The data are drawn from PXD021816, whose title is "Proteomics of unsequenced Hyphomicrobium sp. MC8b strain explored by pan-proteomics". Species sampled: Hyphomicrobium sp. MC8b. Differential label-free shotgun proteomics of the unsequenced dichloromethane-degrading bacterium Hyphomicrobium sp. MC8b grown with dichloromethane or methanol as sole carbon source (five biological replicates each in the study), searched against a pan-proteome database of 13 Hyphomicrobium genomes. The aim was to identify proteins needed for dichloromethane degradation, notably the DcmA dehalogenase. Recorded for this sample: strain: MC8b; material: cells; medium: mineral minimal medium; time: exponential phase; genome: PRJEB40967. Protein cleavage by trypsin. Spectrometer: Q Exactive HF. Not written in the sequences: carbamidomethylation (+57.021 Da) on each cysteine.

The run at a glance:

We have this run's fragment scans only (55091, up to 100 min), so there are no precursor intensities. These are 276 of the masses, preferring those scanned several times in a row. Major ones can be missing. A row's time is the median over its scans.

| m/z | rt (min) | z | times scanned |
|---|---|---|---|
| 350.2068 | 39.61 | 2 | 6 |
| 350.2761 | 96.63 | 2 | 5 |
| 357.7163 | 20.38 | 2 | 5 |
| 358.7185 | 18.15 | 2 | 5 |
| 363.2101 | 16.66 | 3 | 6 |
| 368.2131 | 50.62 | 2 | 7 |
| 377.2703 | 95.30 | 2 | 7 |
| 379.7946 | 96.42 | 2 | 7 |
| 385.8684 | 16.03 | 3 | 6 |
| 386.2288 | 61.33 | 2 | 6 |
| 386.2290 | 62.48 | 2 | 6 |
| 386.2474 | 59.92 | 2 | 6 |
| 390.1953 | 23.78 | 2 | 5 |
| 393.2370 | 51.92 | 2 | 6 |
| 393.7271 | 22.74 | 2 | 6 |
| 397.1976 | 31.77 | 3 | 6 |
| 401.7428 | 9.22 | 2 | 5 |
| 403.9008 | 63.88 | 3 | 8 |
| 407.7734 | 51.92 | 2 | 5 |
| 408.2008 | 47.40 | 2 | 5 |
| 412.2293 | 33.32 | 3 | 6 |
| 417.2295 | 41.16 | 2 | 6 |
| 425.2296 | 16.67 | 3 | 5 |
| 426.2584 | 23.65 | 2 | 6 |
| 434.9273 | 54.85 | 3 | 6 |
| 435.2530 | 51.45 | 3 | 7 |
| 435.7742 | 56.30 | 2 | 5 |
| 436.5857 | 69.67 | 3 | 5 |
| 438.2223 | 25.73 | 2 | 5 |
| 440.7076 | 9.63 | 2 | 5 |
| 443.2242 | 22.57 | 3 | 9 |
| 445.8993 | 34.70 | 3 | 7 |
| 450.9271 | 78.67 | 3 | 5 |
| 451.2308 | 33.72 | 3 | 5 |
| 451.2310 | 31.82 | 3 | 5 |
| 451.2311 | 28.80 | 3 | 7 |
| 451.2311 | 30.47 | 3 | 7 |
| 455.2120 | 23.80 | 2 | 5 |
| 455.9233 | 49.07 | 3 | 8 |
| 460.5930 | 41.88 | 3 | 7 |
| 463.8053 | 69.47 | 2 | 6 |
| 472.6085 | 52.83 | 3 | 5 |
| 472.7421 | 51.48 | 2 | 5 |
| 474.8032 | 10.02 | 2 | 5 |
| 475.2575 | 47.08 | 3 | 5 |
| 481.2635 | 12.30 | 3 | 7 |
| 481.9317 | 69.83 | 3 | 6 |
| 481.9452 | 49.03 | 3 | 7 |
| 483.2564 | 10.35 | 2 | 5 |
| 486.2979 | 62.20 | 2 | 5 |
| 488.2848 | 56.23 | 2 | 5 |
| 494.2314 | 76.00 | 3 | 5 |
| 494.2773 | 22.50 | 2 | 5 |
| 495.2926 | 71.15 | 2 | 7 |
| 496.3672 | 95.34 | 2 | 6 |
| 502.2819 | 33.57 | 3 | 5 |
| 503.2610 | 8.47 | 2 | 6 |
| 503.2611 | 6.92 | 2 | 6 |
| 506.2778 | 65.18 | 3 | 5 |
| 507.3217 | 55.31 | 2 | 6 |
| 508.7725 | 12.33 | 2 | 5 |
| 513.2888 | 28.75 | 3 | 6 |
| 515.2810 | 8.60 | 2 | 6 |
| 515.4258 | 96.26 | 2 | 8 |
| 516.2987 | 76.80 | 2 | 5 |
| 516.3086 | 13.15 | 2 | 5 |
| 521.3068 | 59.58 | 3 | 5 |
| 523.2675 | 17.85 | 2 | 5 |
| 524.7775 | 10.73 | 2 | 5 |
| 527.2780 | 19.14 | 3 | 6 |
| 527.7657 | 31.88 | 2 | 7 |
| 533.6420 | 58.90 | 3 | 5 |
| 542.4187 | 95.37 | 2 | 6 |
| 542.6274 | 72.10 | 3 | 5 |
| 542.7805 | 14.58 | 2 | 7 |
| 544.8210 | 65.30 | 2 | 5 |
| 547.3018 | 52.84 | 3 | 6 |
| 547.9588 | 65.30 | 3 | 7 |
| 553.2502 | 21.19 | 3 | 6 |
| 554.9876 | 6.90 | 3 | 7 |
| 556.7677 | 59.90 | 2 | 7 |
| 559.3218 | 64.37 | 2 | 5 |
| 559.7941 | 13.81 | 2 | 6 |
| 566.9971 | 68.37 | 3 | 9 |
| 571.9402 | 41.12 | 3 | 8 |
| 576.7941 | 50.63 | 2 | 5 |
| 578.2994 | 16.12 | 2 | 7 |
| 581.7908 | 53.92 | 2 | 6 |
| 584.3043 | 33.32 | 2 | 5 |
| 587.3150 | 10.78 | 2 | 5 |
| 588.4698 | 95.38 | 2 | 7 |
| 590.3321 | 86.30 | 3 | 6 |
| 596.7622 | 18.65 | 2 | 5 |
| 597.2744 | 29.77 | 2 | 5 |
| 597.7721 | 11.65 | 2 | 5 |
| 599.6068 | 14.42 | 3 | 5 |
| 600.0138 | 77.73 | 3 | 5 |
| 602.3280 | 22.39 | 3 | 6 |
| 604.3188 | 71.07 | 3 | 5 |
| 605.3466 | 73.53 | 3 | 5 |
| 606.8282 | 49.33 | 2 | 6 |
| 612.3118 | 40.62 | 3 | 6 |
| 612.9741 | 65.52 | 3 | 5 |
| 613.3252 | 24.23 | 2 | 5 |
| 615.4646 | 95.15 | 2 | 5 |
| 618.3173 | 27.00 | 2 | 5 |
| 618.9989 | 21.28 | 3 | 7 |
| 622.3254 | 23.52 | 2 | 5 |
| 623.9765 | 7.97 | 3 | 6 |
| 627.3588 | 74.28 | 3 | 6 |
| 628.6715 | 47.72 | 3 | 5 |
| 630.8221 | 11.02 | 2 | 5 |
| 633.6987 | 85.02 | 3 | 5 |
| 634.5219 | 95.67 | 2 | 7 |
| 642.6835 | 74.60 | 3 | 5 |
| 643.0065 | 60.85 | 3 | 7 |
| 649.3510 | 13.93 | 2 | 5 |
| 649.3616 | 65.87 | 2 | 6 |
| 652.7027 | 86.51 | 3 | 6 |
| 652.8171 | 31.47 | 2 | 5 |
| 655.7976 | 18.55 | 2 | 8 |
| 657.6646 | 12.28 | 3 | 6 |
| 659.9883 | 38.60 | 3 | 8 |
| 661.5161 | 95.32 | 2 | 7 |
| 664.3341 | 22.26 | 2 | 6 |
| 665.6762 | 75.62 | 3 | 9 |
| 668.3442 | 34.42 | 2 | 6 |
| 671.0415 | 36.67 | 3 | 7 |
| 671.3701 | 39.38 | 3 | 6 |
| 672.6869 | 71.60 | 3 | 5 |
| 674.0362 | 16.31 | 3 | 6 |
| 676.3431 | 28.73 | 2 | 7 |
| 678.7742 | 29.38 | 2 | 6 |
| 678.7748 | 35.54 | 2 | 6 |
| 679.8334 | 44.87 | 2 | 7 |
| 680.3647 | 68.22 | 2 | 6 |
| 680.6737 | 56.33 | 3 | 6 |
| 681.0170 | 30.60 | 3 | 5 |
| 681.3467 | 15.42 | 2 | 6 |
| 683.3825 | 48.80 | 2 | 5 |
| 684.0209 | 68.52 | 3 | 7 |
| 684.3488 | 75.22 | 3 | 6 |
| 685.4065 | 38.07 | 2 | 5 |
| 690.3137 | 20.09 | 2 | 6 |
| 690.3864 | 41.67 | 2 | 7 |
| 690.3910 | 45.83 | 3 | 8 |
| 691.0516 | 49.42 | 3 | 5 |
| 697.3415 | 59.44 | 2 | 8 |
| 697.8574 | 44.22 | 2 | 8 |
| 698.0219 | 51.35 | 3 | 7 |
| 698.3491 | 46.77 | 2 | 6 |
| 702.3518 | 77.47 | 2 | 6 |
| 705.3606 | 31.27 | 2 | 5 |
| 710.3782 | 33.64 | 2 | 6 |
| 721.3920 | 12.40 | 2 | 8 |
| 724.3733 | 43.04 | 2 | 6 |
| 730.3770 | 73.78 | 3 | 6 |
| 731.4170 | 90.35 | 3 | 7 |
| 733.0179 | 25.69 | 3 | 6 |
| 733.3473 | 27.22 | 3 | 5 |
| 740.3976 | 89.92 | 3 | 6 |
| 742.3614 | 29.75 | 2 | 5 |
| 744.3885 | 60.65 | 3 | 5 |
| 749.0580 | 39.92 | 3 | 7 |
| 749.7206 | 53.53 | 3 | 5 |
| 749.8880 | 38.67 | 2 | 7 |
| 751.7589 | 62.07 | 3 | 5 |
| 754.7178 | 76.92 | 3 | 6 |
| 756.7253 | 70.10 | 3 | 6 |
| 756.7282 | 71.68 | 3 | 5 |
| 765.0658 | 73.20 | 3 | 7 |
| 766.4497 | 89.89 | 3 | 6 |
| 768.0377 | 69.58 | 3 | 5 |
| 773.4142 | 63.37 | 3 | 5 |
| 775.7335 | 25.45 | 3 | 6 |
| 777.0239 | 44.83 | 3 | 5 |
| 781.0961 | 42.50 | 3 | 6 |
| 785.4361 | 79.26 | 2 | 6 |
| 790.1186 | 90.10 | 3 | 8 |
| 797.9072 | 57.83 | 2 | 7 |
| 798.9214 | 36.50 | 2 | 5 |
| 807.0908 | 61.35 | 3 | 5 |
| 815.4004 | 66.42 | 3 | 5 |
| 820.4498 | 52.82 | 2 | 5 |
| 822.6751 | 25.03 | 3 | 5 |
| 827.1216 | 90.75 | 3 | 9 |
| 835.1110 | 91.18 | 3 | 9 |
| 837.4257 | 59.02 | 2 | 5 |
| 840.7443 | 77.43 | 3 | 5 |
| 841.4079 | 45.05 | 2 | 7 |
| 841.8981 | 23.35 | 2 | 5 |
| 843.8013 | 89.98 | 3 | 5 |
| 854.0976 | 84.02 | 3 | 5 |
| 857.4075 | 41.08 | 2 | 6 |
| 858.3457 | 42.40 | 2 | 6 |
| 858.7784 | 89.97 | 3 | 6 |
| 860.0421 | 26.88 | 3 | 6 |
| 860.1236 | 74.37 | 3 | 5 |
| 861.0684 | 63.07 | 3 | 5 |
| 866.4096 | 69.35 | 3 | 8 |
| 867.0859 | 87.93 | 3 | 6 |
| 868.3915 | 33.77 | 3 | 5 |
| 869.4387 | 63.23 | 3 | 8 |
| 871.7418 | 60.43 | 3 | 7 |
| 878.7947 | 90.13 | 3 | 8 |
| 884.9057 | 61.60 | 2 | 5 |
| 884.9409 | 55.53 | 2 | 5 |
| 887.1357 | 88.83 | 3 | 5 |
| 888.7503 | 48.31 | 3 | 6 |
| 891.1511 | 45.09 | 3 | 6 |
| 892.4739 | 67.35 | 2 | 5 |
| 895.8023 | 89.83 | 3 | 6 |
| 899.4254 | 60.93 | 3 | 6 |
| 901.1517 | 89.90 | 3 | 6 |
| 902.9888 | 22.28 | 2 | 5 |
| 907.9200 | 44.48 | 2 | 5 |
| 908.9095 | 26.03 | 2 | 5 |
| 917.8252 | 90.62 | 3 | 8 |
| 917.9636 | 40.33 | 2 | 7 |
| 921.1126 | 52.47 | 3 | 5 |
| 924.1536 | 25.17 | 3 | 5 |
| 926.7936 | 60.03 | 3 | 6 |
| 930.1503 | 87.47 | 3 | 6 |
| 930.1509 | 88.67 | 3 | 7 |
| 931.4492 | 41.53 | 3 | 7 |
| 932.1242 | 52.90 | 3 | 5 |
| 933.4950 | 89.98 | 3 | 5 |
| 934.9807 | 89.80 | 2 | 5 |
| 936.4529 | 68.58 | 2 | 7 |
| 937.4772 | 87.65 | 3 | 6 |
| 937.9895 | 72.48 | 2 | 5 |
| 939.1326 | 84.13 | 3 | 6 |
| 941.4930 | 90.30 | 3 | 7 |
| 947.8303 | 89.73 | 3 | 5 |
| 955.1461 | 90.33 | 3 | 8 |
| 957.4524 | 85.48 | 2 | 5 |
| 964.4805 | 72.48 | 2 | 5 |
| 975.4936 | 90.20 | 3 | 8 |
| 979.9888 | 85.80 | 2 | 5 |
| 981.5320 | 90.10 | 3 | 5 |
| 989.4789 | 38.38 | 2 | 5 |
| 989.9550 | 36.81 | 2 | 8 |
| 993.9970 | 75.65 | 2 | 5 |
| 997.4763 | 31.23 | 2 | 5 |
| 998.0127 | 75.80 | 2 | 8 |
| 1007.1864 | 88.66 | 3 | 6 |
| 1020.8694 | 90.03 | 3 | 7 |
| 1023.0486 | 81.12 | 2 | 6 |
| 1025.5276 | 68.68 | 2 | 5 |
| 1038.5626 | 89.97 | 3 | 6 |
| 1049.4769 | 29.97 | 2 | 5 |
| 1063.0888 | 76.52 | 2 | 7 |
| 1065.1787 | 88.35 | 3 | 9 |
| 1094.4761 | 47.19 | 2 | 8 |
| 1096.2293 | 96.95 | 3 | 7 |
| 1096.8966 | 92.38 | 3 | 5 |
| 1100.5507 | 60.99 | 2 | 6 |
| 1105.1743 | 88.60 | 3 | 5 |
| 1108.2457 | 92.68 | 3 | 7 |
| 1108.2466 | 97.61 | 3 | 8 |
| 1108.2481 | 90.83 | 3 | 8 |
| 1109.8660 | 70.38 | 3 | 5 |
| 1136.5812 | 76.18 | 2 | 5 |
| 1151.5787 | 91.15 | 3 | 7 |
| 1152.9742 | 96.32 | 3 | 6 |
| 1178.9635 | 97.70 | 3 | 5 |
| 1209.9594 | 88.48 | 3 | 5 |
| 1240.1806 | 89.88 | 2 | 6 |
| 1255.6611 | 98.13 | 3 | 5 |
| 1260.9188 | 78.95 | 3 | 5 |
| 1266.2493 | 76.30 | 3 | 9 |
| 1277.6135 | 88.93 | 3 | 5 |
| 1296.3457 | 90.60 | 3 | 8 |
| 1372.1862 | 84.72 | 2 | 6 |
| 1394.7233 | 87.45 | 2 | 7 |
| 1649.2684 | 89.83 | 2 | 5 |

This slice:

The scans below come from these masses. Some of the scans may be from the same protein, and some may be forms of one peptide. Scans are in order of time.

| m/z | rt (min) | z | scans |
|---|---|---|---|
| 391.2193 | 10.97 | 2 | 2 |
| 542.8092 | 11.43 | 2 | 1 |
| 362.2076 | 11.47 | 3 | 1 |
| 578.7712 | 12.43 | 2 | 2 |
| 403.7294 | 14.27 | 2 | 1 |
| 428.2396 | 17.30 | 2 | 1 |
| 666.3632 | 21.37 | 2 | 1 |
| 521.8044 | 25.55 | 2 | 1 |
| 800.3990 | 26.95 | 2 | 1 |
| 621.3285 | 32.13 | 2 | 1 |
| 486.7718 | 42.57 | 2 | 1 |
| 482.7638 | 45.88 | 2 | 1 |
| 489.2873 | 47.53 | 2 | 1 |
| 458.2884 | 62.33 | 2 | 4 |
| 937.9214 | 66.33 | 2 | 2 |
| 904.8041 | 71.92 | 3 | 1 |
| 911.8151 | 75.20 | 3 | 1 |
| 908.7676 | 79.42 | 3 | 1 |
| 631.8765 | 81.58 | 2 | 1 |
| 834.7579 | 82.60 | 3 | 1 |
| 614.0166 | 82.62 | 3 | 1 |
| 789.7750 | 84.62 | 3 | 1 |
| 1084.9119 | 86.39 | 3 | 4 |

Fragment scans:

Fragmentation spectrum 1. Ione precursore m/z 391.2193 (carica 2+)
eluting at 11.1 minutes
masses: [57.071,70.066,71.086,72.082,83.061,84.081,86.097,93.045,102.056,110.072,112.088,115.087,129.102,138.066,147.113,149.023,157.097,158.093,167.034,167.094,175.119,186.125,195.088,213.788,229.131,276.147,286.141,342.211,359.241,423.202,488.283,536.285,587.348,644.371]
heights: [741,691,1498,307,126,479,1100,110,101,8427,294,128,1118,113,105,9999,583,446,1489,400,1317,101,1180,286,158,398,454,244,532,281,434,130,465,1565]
Labelled peaks: y1 175.119; y3 359.241; y4 488.283; y5 587.348; y6 644.371; b2 195.088; b4 423.202; b5 536.285; y1-NH3 158.093; y2-NH3 229.131; y3-NH3 342.211; b3-H2O 276.147; a2 167.094; internal GV-CO 129.102; internal GV 157.097; internal GVE 286.141; immonium V 72.082; immonium L/I 86.097; immonium E 102.056; immonium H 110.072; immonium R-NH3 112.088
Suggested sequence: HGVELAR (prob. 99%)
Source protein: Homoserine dehydrogenase (SAMN04488557_1552, A0A1I7NCB0, Hyphomicrobium facile)

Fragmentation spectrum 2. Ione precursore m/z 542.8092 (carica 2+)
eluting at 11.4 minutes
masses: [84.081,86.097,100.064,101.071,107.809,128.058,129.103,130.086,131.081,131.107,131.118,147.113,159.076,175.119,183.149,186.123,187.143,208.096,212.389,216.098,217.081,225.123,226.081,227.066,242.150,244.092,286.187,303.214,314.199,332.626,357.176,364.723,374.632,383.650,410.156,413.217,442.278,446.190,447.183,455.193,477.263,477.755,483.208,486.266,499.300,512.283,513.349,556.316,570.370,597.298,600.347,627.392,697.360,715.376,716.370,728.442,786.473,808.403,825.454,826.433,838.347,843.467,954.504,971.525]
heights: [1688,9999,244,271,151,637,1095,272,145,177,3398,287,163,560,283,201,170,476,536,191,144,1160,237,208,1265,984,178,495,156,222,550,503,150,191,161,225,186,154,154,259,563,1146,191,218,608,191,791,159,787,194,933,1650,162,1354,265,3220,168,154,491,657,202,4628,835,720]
Labelled peaks: y1 147.113; y2 303.214; y4 513.349; y5 570.370; y6 627.392; y6^2 314.199; y7 728.442; y7^2 364.723; y8 843.467; y9 971.525; y9^2 486.266; b2 242.150; b3 357.176; y1-H2O 129.103; y1-NH3 130.086; y2-NH3 286.187; y8-H2O 825.454; y8-NH3 826.433; y9-NH3 954.504; y9-H2O^2 477.263; y9-NH3^2 477.755; b2-NH3 225.123; internal TG-CO 131.081; internal TG 159.076; internal TGG 216.098; internal DT 217.081; internal QD 244.092; immonium K-NH3 84.081; immonium L/I 86.097; immonium Q 101.071
Suggested sequence: IQDTGGPIRK (prob. 99%)
Source protein: Pilus assembly protein CpaC (SAMN04488557_0452, A0A1I7MVF4, Hyphomicrobium facile)

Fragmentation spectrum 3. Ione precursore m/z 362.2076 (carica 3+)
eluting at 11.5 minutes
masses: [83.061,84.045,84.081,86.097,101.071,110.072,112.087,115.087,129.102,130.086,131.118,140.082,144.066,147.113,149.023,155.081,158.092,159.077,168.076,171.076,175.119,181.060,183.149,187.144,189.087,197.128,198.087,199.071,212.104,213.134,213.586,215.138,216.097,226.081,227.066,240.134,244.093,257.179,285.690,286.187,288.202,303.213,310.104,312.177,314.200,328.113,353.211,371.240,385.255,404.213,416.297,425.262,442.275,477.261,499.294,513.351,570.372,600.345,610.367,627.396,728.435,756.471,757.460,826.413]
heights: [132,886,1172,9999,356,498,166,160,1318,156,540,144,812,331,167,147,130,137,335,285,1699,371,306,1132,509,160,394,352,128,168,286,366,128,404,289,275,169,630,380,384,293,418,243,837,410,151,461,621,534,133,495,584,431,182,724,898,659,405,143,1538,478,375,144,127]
The same neutral mass as scan 2, in a different charge state and at about the same time. The peaks in common include that scan's y1, y2, y4, y5, y6, y6^2 and y7.
Labelled peaks: y1 147.113; y2 303.213; y3 416.297; y4 513.351; y4^2 257.179; y5 570.372; y5^2 285.690; y6 627.396; y6^2 314.200; y7 728.435; y1-H2O 129.102; y1-NH3 130.086; y2-NH3 286.187; y6-NH3 610.367; y9-H2O^2 477.261; internal GP 155.081; internal TG 159.077; internal TGG-H2O 198.087; internal GGP 212.104; internal TGG 216.097; internal QD 244.093; immonium Q-NH3 84.045; immonium K-NH3 84.081; immonium L/I 86.097; immonium Q 101.071; immonium R-NH3 112.087
Suggested sequence: IQDTGGPIRK (prob. 99%)
Source protein: Pilus assembly protein CpaC (SAMN04488557_0452, A0A1I7MVF4, Hyphomicrobium facile)

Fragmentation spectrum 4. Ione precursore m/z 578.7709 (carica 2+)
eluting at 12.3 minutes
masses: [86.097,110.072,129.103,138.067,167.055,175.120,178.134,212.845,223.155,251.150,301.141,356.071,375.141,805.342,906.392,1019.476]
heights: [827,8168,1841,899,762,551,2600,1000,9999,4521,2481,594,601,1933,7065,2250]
Labelled peaks: y1 175.120; y7 805.342; y8 906.392; y9 1019.476; b2 251.150; y3-NH3 375.141; a2 223.155; immonium L/I 86.097; immonium H 110.072
Suggested sequence: HITGCPVCGR (prob. 90%)
Source protein: Uncharacterized protein (HYPDE_36658, N0B7N0, Hyphomicrobium denitrificans)

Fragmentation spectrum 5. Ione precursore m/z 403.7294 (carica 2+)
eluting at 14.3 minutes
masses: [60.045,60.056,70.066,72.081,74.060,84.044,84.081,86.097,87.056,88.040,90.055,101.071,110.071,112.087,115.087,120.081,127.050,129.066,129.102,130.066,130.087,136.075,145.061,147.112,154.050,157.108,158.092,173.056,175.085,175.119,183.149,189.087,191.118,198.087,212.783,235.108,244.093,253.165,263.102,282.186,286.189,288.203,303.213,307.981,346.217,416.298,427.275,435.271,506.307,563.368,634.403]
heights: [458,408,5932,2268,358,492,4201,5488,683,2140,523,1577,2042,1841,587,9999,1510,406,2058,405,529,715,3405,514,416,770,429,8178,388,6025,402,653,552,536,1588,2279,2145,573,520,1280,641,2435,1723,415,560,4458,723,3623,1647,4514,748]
Labelled peaks: y1 147.112; y2 303.213; y3 416.298; y4 563.368; y4^2 282.186; y5 634.403; y6^2 346.217; b2 173.056; b3 244.093; y1-H2O 129.102; y1-NH3 130.087; y2-NH3 286.189; a1 88.040; a2 145.061; internal GA-CO 101.071; internal GA 129.066; immonium K-NH3 84.081; immonium L/I 86.097; immonium R-NH3 112.087; immonium F 120.081
Suggested sequence: DGAFIRK (prob. 99%)
Source protein: Pyruvate dehydrogenase E1 component (SAMN04488557_0381, A0A1I7MUY2, Hyphomicrobium facile)

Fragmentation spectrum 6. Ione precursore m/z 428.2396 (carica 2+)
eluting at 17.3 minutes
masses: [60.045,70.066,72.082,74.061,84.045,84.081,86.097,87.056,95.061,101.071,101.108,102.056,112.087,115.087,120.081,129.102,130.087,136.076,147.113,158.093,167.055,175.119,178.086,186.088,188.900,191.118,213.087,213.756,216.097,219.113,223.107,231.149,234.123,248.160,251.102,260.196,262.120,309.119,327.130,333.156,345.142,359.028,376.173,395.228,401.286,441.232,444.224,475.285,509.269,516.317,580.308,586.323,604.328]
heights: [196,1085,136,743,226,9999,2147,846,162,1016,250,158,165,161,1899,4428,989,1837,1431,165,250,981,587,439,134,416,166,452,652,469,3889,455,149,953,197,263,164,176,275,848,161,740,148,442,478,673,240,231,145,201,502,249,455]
Labelled peaks: y1 147.113; y2 248.160; y3 395.228; y4 509.269; y5 580.308; y1-H2O 129.102; y1-NH3 130.087; b4-NH3 444.224; a1 101.108; immonium T 74.061; immonium K-NH3 84.081; immonium N 87.056; immonium F 120.081
Suggested sequence: KFANFTK (prob. 99%)

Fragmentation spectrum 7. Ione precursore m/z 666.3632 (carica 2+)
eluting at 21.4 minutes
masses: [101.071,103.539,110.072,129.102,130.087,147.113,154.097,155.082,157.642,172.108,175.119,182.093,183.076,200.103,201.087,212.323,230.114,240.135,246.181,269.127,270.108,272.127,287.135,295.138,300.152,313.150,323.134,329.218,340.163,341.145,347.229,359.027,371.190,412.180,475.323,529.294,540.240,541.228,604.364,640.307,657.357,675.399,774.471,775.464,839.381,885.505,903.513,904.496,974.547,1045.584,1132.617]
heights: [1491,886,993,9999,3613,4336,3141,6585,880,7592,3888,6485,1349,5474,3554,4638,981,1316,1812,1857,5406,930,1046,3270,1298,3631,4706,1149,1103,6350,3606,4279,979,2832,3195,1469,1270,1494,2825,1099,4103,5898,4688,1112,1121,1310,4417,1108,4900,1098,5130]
Labelled peaks: y1 147.113; y2 246.181; y3 347.229; y4 475.323; y5 604.364; y6 675.399; y7 774.471; y8 903.513; y9 974.547; y10 1045.584; y11 1132.617; b2 200.103; b3 287.135; y1-H2O 129.102; y1-NH3 130.087; y3-H2O 329.218; y8-H2O 885.505; b2-H2O 182.093; b2-NH3 183.076; b3-H2O 269.127; b3-NH3 270.108; b4-H2O 340.163; b4-NH3 341.145; b5-NH3 412.180; b6-H2O 540.240; b6-NH3 541.228; b9-H2O 839.381; a1 101.071; a2 172.108; prec-H2O^2 657.357; internal AE 201.087; internal ASA 230.114; internal AEV 300.152; internal AAEV 371.190
Suggested sequence: QASAAEVAEKTVK (prob. 99%)

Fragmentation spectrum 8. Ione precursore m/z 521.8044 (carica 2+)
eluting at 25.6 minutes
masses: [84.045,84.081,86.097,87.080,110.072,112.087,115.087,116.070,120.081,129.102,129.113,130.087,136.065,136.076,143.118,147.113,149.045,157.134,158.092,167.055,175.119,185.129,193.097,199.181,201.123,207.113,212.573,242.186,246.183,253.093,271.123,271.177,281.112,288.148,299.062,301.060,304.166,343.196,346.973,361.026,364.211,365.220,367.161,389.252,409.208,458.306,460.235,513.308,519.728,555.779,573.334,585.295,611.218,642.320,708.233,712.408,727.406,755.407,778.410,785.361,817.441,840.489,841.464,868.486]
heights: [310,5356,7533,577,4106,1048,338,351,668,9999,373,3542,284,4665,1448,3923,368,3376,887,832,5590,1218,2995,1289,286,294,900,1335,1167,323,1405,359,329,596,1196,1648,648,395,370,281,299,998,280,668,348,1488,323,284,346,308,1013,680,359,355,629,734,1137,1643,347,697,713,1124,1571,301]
Labelled peaks: y1 175.119; y4 458.306; y5 573.334; y6^2 365.220; b2 185.129; b5 585.295; b6 642.320; b7 755.407; b8 868.486; y1-NH3 158.092; y2-NH3 271.177; y6-NH3 712.408; y7-NH3 841.464; a2 157.134; a7 727.406; a8 840.489; immonium E-H2O 84.045; immonium L/I 86.097; immonium R-NH3 112.087; immonium R 129.113
Suggested sequence: ALERDGLIR (prob. 99%)
Source protein: Pilus assembly protein CpaC (SAMN04488557_0452, A0A1I7MVF4, Hyphomicrobium facile)

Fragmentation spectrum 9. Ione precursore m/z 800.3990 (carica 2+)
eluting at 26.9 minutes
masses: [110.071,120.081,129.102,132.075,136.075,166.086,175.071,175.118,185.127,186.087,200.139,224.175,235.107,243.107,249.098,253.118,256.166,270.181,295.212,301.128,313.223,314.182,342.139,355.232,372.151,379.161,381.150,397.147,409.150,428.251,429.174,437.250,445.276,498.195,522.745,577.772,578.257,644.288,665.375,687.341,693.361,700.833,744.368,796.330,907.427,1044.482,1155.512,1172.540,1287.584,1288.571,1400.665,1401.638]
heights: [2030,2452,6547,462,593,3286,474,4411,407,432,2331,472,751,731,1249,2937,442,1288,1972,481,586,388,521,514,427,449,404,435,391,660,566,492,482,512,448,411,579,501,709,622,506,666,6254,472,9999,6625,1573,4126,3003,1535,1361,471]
Labelled peaks: y1 175.118; y3 437.250; y5 687.341; y6 744.368; y7 907.427; y8 1044.482; y8^2 522.745; y9 1172.540; y10 1287.584; y10^2 644.288; y11 1400.665; y11^2 700.833; b2 200.139; b3 313.223; b4 428.251; b6 693.361; y9-NH3 1155.512; y9-H2O^2 577.772; y9-NH3^2 578.257; b3-H2O 295.212; a6 665.375; internal HY 301.128; internal DQH 381.150; immonium H 110.071; immonium Y 136.075
Suggested sequence: AKLDQHYGSYYVR (prob. 99%)
Source protein: Homoserine dehydrogenase (SAMN04488557_1552, A0A1I7NCB0, Hyphomicrobium facile)

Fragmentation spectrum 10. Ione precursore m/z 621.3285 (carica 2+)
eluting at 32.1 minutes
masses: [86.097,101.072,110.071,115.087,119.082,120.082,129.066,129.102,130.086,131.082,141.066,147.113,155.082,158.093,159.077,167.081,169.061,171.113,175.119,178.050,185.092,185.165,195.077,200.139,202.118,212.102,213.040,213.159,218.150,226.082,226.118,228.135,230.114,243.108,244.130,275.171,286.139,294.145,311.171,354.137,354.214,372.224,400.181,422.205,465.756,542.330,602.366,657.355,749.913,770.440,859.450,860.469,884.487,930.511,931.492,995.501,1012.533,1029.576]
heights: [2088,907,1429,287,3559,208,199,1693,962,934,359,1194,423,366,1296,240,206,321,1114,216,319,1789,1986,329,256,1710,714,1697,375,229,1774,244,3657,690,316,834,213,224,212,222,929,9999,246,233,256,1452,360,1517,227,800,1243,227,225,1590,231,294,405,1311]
Labelled peaks: y1 147.113; y2 218.150; y3 275.171; y4 372.224; y6 542.330; y7 657.355; y8 770.440; y9 884.487; y10 1012.533; b2 230.114; y1-H2O 129.102; y1-NH3 130.086; y2-H2O 200.139; y4-H2O 354.214; b2-H2O 212.102; a2 202.118; internal GA 129.066; internal PG 155.082; internal GL 171.113; internal PGA 226.118; internal NI 228.135; internal QN 243.108; internal IDG 286.139; internal NIDG 400.181; immonium L/I 86.097; immonium Q 101.072
Suggested sequence: TQQNIDGLPGAK (prob. 99%)
Source protein: Pilus assembly protein CpaC (SAMN04488557_0452, A0A1I7MVF4, Hyphomicrobium facile)

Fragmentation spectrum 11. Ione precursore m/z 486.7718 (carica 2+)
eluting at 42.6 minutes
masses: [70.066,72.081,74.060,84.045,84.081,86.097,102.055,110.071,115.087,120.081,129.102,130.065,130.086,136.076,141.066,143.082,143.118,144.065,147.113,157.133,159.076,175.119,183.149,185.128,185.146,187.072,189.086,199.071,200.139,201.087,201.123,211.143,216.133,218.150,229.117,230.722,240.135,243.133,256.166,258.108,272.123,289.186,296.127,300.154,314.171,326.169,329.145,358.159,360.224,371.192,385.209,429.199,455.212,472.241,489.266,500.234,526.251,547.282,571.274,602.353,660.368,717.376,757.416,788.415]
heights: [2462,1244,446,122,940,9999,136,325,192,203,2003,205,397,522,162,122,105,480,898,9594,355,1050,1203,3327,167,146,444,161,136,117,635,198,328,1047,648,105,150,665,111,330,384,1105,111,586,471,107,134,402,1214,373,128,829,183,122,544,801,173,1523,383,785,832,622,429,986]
Labelled peaks: y1 147.113; y2 218.150; y3 289.186; y4 360.224; b2 201.087; b3 300.154; b4 429.199; b5 500.234; y1-H2O 129.102; y1-NH3 130.086; y2-H2O 200.139; y2-NH3 201.123; a1 102.055; a5 472.241; internal AIA 256.166; internal EAI 314.171; internal AVEA 371.192; internal EAIA 385.209; immonium V 72.081; immonium E-H2O 84.045; immonium K-NH3 84.081; immonium L/I 86.097
Suggested sequence: EAVEAIAAAK (prob. 95%)

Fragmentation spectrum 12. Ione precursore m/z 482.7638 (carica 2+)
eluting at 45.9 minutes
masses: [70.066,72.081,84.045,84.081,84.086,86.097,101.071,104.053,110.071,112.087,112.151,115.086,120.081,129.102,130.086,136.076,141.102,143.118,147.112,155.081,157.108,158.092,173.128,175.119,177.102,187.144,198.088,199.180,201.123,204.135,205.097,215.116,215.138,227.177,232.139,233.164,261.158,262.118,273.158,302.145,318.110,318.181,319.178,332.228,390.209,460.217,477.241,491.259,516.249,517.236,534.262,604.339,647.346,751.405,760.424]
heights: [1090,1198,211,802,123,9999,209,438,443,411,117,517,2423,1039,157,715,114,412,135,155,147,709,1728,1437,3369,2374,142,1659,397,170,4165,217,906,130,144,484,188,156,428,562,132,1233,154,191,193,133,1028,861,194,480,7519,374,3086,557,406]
Labelled peaks: y1 175.119; y2 232.139; y5 477.241; y6 534.262; y7 647.346; y8 760.424; b2 205.097; b3 318.181; y1-H2O 157.108; y1-NH3 158.092; y2-NH3 215.116; y3-NH3 302.145; y5-NH3 460.217; y6-H2O 516.249; y6-NH3 517.236; a2 177.102; internal LL-CO 199.180; internal LL 227.177; internal FL-CO 233.164; internal FL 261.158; immonium L/I 86.097; immonium R-NH3 112.087; immonium F 120.081
Suggested sequence: GFLLGGTSGR (prob. 99%)
Source protein: Pyruvate dehydrogenase E1 component (SAMN04488557_0381, A0A1I7MUY2, Hyphomicrobium facile)

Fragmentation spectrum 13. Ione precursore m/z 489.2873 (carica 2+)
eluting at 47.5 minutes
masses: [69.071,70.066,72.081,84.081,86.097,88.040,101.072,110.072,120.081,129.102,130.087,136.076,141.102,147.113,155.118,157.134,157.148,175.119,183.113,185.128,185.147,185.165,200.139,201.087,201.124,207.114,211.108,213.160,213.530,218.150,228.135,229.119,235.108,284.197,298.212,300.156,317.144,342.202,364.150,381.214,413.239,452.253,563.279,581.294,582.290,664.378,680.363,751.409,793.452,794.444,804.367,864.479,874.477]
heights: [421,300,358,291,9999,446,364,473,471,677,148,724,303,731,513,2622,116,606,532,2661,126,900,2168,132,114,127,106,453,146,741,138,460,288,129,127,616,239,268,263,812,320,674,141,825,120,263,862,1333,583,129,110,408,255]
Labelled peaks: none
Suggested sequence: unknown

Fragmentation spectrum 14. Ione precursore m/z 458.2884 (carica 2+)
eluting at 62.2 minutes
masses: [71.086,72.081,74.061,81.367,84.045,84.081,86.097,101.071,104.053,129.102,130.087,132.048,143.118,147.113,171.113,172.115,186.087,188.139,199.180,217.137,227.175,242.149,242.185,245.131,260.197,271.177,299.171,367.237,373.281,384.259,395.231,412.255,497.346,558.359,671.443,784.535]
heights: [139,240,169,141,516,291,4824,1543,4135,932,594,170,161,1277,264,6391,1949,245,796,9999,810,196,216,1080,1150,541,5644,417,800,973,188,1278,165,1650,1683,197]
Labelled peaks: y1 147.113; y2 260.197; y3 373.281; y5 558.359; y6 671.443; y7 784.535; b2 245.131; y1-H2O 129.102; y1-NH3 130.087; y2-H2O 242.185; y7-NH3^2 384.259; a2 217.137; internal IG-CO 143.118; internal IG 171.113; internal GQ 186.087; internal II-CO 199.180; internal II 227.175; internal QI 242.149; internal IGQ 299.171; internal IIGQ 412.255; immonium Q-NH3 84.045; immonium K-NH3 84.081; immonium L/I 86.097; immonium Q 101.071; immonium M 104.053
Suggested sequence: MIIGQILK (prob. 99%)
Source protein: CBS domain-containing protein (SAMN04488557_4042, A0A1I7NWJ6, Hyphomicrobium facile)

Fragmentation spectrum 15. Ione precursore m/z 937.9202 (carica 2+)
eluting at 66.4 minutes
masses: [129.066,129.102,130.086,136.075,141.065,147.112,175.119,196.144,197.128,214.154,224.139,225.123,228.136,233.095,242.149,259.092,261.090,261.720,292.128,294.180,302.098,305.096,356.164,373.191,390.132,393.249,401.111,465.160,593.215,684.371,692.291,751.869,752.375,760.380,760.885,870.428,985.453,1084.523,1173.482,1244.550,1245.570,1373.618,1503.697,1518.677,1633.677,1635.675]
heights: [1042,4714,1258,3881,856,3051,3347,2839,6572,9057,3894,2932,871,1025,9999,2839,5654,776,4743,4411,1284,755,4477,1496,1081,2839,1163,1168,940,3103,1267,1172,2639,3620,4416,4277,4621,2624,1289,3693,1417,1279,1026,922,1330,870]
Labelled peaks: y1 147.112; y2 294.180; y3 393.249; y5 684.371; y7 870.428; y8 985.453; y9 1084.523; y10 1244.550; y11 1373.618; y13 1633.677; b2 242.149; b3 373.191; y1-H2O 129.102; y1-NH3 130.086; b2-H2O 224.139; b2-NH3 225.123; b3-NH3 356.164; a2 214.154; internal QV 228.136; internal ME-CO 233.095; internal EE 259.092; internal ME 261.090; internal YQ 292.128; internal DGE 302.098; internal MEE 390.132; internal DGEY 465.160; immonium Y 136.075
Suggested sequence: QLMEECVDGEYQVFK (prob. 99%)
Source protein: Pyruvate dehydrogenase E1 component (SAMN04488557_0381, A0A1I7MUY2, Hyphomicrobium facile)

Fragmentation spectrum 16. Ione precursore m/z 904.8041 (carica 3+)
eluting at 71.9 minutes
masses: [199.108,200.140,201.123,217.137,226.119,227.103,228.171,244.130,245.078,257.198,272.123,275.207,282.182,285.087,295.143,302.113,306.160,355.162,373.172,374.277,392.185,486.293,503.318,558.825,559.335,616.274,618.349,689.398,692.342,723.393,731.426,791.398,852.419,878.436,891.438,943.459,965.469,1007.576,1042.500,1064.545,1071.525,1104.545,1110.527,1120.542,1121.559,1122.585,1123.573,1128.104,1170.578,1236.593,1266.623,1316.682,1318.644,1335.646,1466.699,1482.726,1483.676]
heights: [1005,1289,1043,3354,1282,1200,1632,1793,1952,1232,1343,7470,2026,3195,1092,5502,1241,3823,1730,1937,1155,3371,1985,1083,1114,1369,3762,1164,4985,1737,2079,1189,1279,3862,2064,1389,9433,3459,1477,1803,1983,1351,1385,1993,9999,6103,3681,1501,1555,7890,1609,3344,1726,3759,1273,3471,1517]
Labelled peaks: y2 306.160; y6 692.342; y7 791.398; y8 878.436; y9 965.469; y10 1064.545; y11 1121.559; y12 1236.593; y13 1335.646; b2 200.140; b11^2 558.825; y11-NH3 1104.545; y13-NH3 1318.644; internal GVS-H2O 226.119; internal GVS 244.130; internal VDG 272.123; internal PAL 282.182
Suggested sequence: KALDAAKHPALLM(ox)VDGVSSVGSLEMR via the M+1 peak (prob. 75%) / KALDAAKH(ox)PALLMVDGVSSVGSLEMR via the M+1 peak (prob. 5%) / KALDAAKHP(ox)ALLMVDGVSSVGSLEMR via the M+1 peak (prob. 5%)

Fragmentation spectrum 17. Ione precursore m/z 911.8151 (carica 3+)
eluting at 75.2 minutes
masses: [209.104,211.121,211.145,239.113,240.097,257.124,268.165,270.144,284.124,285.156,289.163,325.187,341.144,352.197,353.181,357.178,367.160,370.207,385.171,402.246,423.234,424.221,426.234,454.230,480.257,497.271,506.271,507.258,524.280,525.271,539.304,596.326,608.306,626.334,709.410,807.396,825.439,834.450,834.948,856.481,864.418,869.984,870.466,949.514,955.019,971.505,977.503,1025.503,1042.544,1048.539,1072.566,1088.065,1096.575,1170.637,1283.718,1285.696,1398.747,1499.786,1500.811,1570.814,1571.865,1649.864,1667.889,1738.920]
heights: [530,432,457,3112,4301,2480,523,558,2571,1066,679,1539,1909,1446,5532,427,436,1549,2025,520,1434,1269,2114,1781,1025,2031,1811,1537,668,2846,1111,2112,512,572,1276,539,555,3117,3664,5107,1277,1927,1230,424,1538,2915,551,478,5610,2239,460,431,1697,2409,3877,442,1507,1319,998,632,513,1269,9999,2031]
Labelled peaks: y2 289.163; y3 402.246; y4 539.304; y5 596.326; y6 709.410; y7 856.481; y8 971.505; y9 1042.544; y10 1170.637; y11 1283.718; y12 1398.747; y13 1499.786; y15 1667.889; y15^2 834.450; y16 1738.920; y18^2 955.019; b2 257.124; b3 370.207; y15-H2O 1649.864; y15-H2O^2 825.439; b2-H2O 239.113; b2-NH3 240.097; b3-H2O 352.197; b3-NH3 353.181; b4-H2O 423.234; b4-NH3 424.221; b8-H2O 807.396; b9-H2O 864.418; b10-H2O 977.503; b11-H2O 1048.539; internal APT 270.144; internal DGLA 357.178; internal APTD 385.171; y15^2 M+1 834.948
Suggested sequence: QQLAAPTDGLAPATDLKADFLGHLNR (prob. 99%)
Source protein: Pilus assembly protein CpaC (SAMN04488557_0452, A0A1I7MVF4, Hyphomicrobium facile)

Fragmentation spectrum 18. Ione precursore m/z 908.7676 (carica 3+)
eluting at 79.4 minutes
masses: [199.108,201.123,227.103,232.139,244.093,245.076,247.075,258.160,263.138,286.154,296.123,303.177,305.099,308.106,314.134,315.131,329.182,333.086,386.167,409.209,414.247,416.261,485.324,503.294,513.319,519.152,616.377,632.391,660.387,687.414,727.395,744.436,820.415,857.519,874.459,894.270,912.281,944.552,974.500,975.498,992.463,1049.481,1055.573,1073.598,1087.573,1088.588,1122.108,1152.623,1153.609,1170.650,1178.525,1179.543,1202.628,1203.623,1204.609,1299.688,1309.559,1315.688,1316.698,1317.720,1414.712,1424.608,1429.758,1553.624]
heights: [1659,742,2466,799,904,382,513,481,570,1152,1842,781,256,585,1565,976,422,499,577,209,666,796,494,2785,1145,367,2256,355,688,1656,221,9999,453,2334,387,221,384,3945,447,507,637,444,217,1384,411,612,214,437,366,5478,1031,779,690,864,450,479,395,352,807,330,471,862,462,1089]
Labelled peaks: y2 232.139; y3 303.177; y4 416.261; y5 503.294; y6 616.377; y7 687.414; y8 744.436; y9 857.519; y10 944.552; y11 1073.598; y12 1170.650; y13 1299.688; y14 1414.712; b3 414.247; b4 513.319; b5 660.387; b6 820.415; b8 992.463; b9 1049.481; b10 1178.525; b11 1309.559; b12 1424.608; b13 1553.624; y3-NH3 286.154; y11-H2O 1055.573; y12-H2O 1152.623; y12-NH3 1153.609; a4 485.324; a5 632.391; internal EP-CO 199.108; internal SL 201.123; internal EP 227.103; internal DE 245.076; internal MD 247.075; internal PES-H2O 296.123; internal FC 308.106; internal PES 314.134; internal SLGA 329.182; internal CGD 333.086
Suggested sequence: KVWVFCGDGEMDEPESLGAISLAGR via the M+1 peak (prob. 99%)
Source protein: Pyruvate dehydrogenase E1 component (SAMN04488557_0381, A0A1I7MUY2, Hyphomicrobium facile)

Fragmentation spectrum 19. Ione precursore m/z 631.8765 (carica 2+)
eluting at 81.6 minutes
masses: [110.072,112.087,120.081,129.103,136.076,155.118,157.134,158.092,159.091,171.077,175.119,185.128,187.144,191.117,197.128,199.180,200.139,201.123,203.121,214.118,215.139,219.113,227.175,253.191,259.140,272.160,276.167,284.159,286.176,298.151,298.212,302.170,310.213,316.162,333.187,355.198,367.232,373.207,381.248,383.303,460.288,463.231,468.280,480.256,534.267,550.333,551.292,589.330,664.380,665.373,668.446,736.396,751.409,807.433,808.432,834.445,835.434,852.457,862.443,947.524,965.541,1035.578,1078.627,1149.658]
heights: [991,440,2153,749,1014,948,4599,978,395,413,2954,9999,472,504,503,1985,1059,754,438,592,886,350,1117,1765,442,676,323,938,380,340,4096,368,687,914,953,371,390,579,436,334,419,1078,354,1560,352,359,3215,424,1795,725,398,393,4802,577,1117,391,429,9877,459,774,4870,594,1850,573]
Labelled peaks: y1 175.119; y2 276.167; y3 333.187; y4 480.256; y5 551.292; y6 664.380; y7 751.409; y8 852.457; y9 965.541; y10 1078.627; y11 1149.658; b2 185.128; b3 298.212; y1-NH3 158.092; y2-NH3 259.140; y3-NH3 316.162; y4-NH3 463.231; y5-NH3 534.267; y8-H2O 834.445; y8-NH3 835.434; y9-H2O 947.524; a2 157.134; internal LT-CO 187.144; internal AF-CO 191.117; internal LT-H2O 197.128; internal LL-CO 199.180; internal SL 201.123; internal LT 215.139; internal AF 219.113; internal LL 227.175; internal SLA 272.160; internal LTS-H2O 284.159; internal LTS 302.170; internal TSLA 373.207; immonium R-NH3 112.087; immonium F 120.081
Suggested sequence: LALLTSLAFGTR (prob. 99%)
Source protein: Homoserine dehydrogenase (SAMN04488557_1552, A0A1I7NCB0, Hyphomicrobium facile)

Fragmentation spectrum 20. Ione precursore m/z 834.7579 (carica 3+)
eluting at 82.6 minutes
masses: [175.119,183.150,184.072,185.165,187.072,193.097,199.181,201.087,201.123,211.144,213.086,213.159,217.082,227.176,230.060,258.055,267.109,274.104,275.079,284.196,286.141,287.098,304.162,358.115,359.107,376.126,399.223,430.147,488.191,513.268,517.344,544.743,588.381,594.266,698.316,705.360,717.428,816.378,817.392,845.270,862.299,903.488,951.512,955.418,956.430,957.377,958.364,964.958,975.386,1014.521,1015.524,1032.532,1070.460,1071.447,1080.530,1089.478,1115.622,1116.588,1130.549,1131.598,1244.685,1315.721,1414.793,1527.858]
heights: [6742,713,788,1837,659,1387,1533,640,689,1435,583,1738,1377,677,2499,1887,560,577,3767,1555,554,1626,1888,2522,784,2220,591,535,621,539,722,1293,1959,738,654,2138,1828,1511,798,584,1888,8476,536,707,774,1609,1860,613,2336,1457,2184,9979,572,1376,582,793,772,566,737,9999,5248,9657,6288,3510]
Labelled peaks: y1 175.119; y4 517.344; y5 588.381; y6 717.428; y8 903.488; y9 1032.532; y10 1131.598; y11 1244.685; y12 1315.721; y13 1414.793; y14 1527.858; b2 275.079; b3 376.126; b8 862.299; b9 975.386; y9-H2O 1014.521; b2-NH3 258.055; b3-H2O 358.115; b3-NH3 359.107; b8-NH3 845.270; b9-H2O 957.377; b9-NH3 958.364; b10-H2O 1070.460; b10-NH3 1071.447; internal IV-CO 185.165; internal EG 187.072; internal II-CO 199.181; internal AE 201.087; internal IV 213.159; internal II 227.176; internal IVA 284.196; internal GDI 286.141; internal NGD 287.098; internal GDII 399.223
Suggested sequence: CNTAENGDIIVALVEGEEATLKR (prob. 99%)
Source protein: a variant or close relative of LexA repressor (lexA, A0A1I7NFU0, Hyphomicrobium facile)

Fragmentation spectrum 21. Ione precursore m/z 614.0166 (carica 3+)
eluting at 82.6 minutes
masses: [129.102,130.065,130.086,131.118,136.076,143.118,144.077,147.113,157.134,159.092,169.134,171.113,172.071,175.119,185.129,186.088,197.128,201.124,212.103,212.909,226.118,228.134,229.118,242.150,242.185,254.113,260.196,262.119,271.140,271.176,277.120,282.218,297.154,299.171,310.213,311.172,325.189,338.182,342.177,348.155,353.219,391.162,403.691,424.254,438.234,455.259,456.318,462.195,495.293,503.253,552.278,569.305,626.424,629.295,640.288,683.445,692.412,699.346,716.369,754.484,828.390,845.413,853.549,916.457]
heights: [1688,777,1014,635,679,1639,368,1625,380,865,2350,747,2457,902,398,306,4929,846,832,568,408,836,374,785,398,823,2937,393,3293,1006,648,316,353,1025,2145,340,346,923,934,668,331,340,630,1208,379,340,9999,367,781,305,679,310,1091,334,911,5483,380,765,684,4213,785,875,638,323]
Labelled peaks: y1 147.113; y2 260.196; y4 456.318; y6 626.424; y7 683.445; y8 754.484; y9 853.549; b2 172.071; b3 271.140; b4 342.177; b5 455.259; b6 569.305; b7 716.369; b8 845.413; b9 916.457; y1-H2O 129.102; y1-NH3 130.086; y2-H2O 242.185; b3-NH3 254.113; b5-NH3 438.234; b6-NH3 552.278; b7-NH3 699.346; b8-NH3 828.390; a2 144.077; internal VA-CO 143.118; internal AL-CO 157.134; internal PV-CO 169.134; internal VA 171.113; internal AL 185.129; internal AGG 186.088; internal PV 197.128; internal LN 228.134; internal AAV 242.150; internal NF 262.119; internal FE 277.120; internal ALN 299.171; internal IPV 310.213; internal GGIP 325.189; internal FEA 348.155; internal NFE 391.162; internal NFEA 462.195
Suggested sequence: NGVALNFEAAVAGGIPVIK (prob. 99%)
Source protein: Homoserine dehydrogenase (SAMN04488557_1552, A0A1I7NCB0, Hyphomicrobium facile)

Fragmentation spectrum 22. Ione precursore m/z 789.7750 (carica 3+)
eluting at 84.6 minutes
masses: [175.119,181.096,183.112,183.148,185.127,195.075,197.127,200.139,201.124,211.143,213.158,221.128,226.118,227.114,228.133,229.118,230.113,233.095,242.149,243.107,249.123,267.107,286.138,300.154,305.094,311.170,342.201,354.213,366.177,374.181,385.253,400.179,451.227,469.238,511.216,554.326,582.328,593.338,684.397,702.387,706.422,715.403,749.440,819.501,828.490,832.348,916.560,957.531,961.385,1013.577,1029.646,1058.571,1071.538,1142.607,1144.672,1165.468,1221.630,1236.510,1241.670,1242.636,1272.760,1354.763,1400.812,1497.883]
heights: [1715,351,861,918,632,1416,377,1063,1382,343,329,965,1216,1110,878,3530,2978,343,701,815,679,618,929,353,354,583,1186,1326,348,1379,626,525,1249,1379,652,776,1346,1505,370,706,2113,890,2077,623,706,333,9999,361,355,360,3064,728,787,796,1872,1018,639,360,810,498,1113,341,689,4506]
Against scan 10, the neutral mass is about 1125.66 Da heavier. Recurring here: that scan's b2. Shifted by that mass: scan 10's y1 to 1272.760 (y11 here), y3 to 1400.812 (y13 here), y4 to 1497.883 (y14 here).
Labelled peaks: y1 175.119; y5 593.338; y6 706.422; y7 819.501; y8 916.560; y9 1029.646; y10 1144.672; y11 1272.760; y13 1400.812; y14 1497.883; y14^2 749.440; b2 230.113; internal LP-CO 183.148; internal AK 200.139; internal ID-CO 201.124; internal LP 211.143; internal PGA 226.118; internal NI 228.133; internal ID 229.118; internal QN 243.107; internal IDG 286.138; internal PGAK 354.213; internal NIDG 400.179; internal PGAKD 469.238
Suggested sequence: TQQNIDGLPGAKDIPILGTLFR (prob. 99%)
Source protein: Pilus assembly protein CpaC (SAMN04488557_0452, A0A1I7MVF4, Hyphomicrobium facile)
Likely interfering peptide: MEENLDVLALVETIDNGKPIR [z=3] - y3 385.253; y9 1013.577; y10 1142.607; y12 1354.763

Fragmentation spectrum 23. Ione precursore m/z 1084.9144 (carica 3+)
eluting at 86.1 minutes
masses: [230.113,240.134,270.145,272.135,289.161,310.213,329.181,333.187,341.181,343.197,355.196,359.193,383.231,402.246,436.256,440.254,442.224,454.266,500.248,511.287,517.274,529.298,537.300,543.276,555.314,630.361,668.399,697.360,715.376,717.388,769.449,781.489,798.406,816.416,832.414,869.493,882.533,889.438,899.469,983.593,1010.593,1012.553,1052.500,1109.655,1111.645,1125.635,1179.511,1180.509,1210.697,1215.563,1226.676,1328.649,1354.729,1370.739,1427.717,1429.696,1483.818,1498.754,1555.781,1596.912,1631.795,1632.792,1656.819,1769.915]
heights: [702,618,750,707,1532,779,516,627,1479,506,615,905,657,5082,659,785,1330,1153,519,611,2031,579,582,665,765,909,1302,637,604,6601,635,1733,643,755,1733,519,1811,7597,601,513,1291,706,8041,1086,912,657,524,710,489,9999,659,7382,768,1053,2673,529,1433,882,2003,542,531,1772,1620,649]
Labelled peaks: y3 289.161; y4 402.246; b5 454.266; b6 555.314; b8 769.449; b9 882.533; b13^2 668.399; y3-NH3 272.135; b3-H2O 240.134; b5-H2O 436.256; b6-H2O 537.300
Suggested sequence: ASVVPTTLIVTRPDGVEQSRTVMNNQGLGGR (prob. 25%) / MPLPNRAPRCPPPDGLISSAE(me)NLPGLEVLK (prob. 15%) / MPLPNRAPRCPPPDGLISSAENLPGLE(me)VLK (prob. 10%)

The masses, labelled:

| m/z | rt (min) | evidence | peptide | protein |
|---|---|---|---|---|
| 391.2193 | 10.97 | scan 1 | HGVELAR | Homoserine dehydrogenase (A0A1I7NCB0) |
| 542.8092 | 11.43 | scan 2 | IQDTGGPIRK | Pilus assembly protein CpaC (A0A1I7MVF4) |
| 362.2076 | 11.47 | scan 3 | IQDTGGPIRK | Pilus assembly protein CpaC (A0A1I7MVF4) |
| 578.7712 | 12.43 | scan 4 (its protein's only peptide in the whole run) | HITGCPVCGR | Uncharacterized protein (N0B7N0) (rests on one peptide) |
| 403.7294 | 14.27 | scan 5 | DGAFIRK | Pyruvate dehydrogenase E1 component (A0A1I7MUY2) |
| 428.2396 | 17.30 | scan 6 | KFANFTK | - |
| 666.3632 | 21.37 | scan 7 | QASAAEVAEKTVK | - |
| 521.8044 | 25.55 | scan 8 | ALERDGLIR | Pilus assembly protein CpaC (A0A1I7MVF4) |
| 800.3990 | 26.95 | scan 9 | AKLDQHYGSYYVR | Homoserine dehydrogenase (A0A1I7NCB0) |
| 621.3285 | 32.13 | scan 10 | TQQNIDGLPGAK | Pilus assembly protein CpaC (A0A1I7MVF4) |
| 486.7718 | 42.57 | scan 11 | EAVEAIAAAK | - |
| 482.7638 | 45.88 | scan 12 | GFLLGGTSGR | Pyruvate dehydrogenase E1 component (A0A1I7MUY2) |
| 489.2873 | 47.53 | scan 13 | unassigned | - |
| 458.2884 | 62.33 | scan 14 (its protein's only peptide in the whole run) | MIIGQILK | CBS domain-containing protein (A0A1I7NWJ6) (rests on one peptide) |
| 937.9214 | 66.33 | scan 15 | QLMEECVDGEYQVFK | Pyruvate dehydrogenase E1 component (A0A1I7MUY2) |
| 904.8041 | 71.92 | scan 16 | KALDAAKHPALLM(ox)VDGVSSVGSLEMR via the M+1 peak (site uncertain) | - |
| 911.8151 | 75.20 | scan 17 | QQLAAPTDGLAPATDLKADFLGHLNR | Pilus assembly protein CpaC (A0A1I7MVF4) |
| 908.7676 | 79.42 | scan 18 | KVWVFCGDGEMDEPESLGAISLAGR via the M+1 peak | Pyruvate dehydrogenase E1 component (A0A1I7MUY2) |
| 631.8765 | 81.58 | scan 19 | LALLTSLAFGTR | Homoserine dehydrogenase (A0A1I7NCB0) |
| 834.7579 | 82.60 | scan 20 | CNTAENGDIIVALVEGEEATLKR | a variant or close relative of lexA |
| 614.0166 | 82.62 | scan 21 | NGVALNFEAAVAGGIPVIK | Homoserine dehydrogenase (A0A1I7NCB0) |
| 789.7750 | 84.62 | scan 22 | TQQNIDGLPGAKDIPILGTLFR | Pilus assembly protein CpaC (A0A1I7MVF4) |
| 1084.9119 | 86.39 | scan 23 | ASVVPTTLIVTRPDGVEQSRTVMNNQGLGGR (only a guess) | - |

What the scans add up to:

- Scans 1, 9, 19 and 21: 4 peptides of Homoserine dehydrogenase (SAMN04488557_1552, A0A1I7NCB0, Hyphomicrobium facile). These scans cover residues 112-118, 123-141, 207-218 and 340-352 of its 441 residues.
- Scans 2, 3, 8, 10, 17 and 22: 5 peptides of Pilus assembly protein CpaC (SAMN04488557_0452, A0A1I7MVF4, Hyphomicrobium facile). These scans cover residues 56-65, 330-338, 445-466 and 492-517 of its 539 residues.
- Scans 5, 12, 15 and 18: 4 peptides of Pyruvate dehydrogenase E1 component (SAMN04488557_0381, A0A1I7MUY2, Hyphomicrobium facile). These scans cover residues 225-249, 314-328, 331-337 and 624-633 of its 892 residues.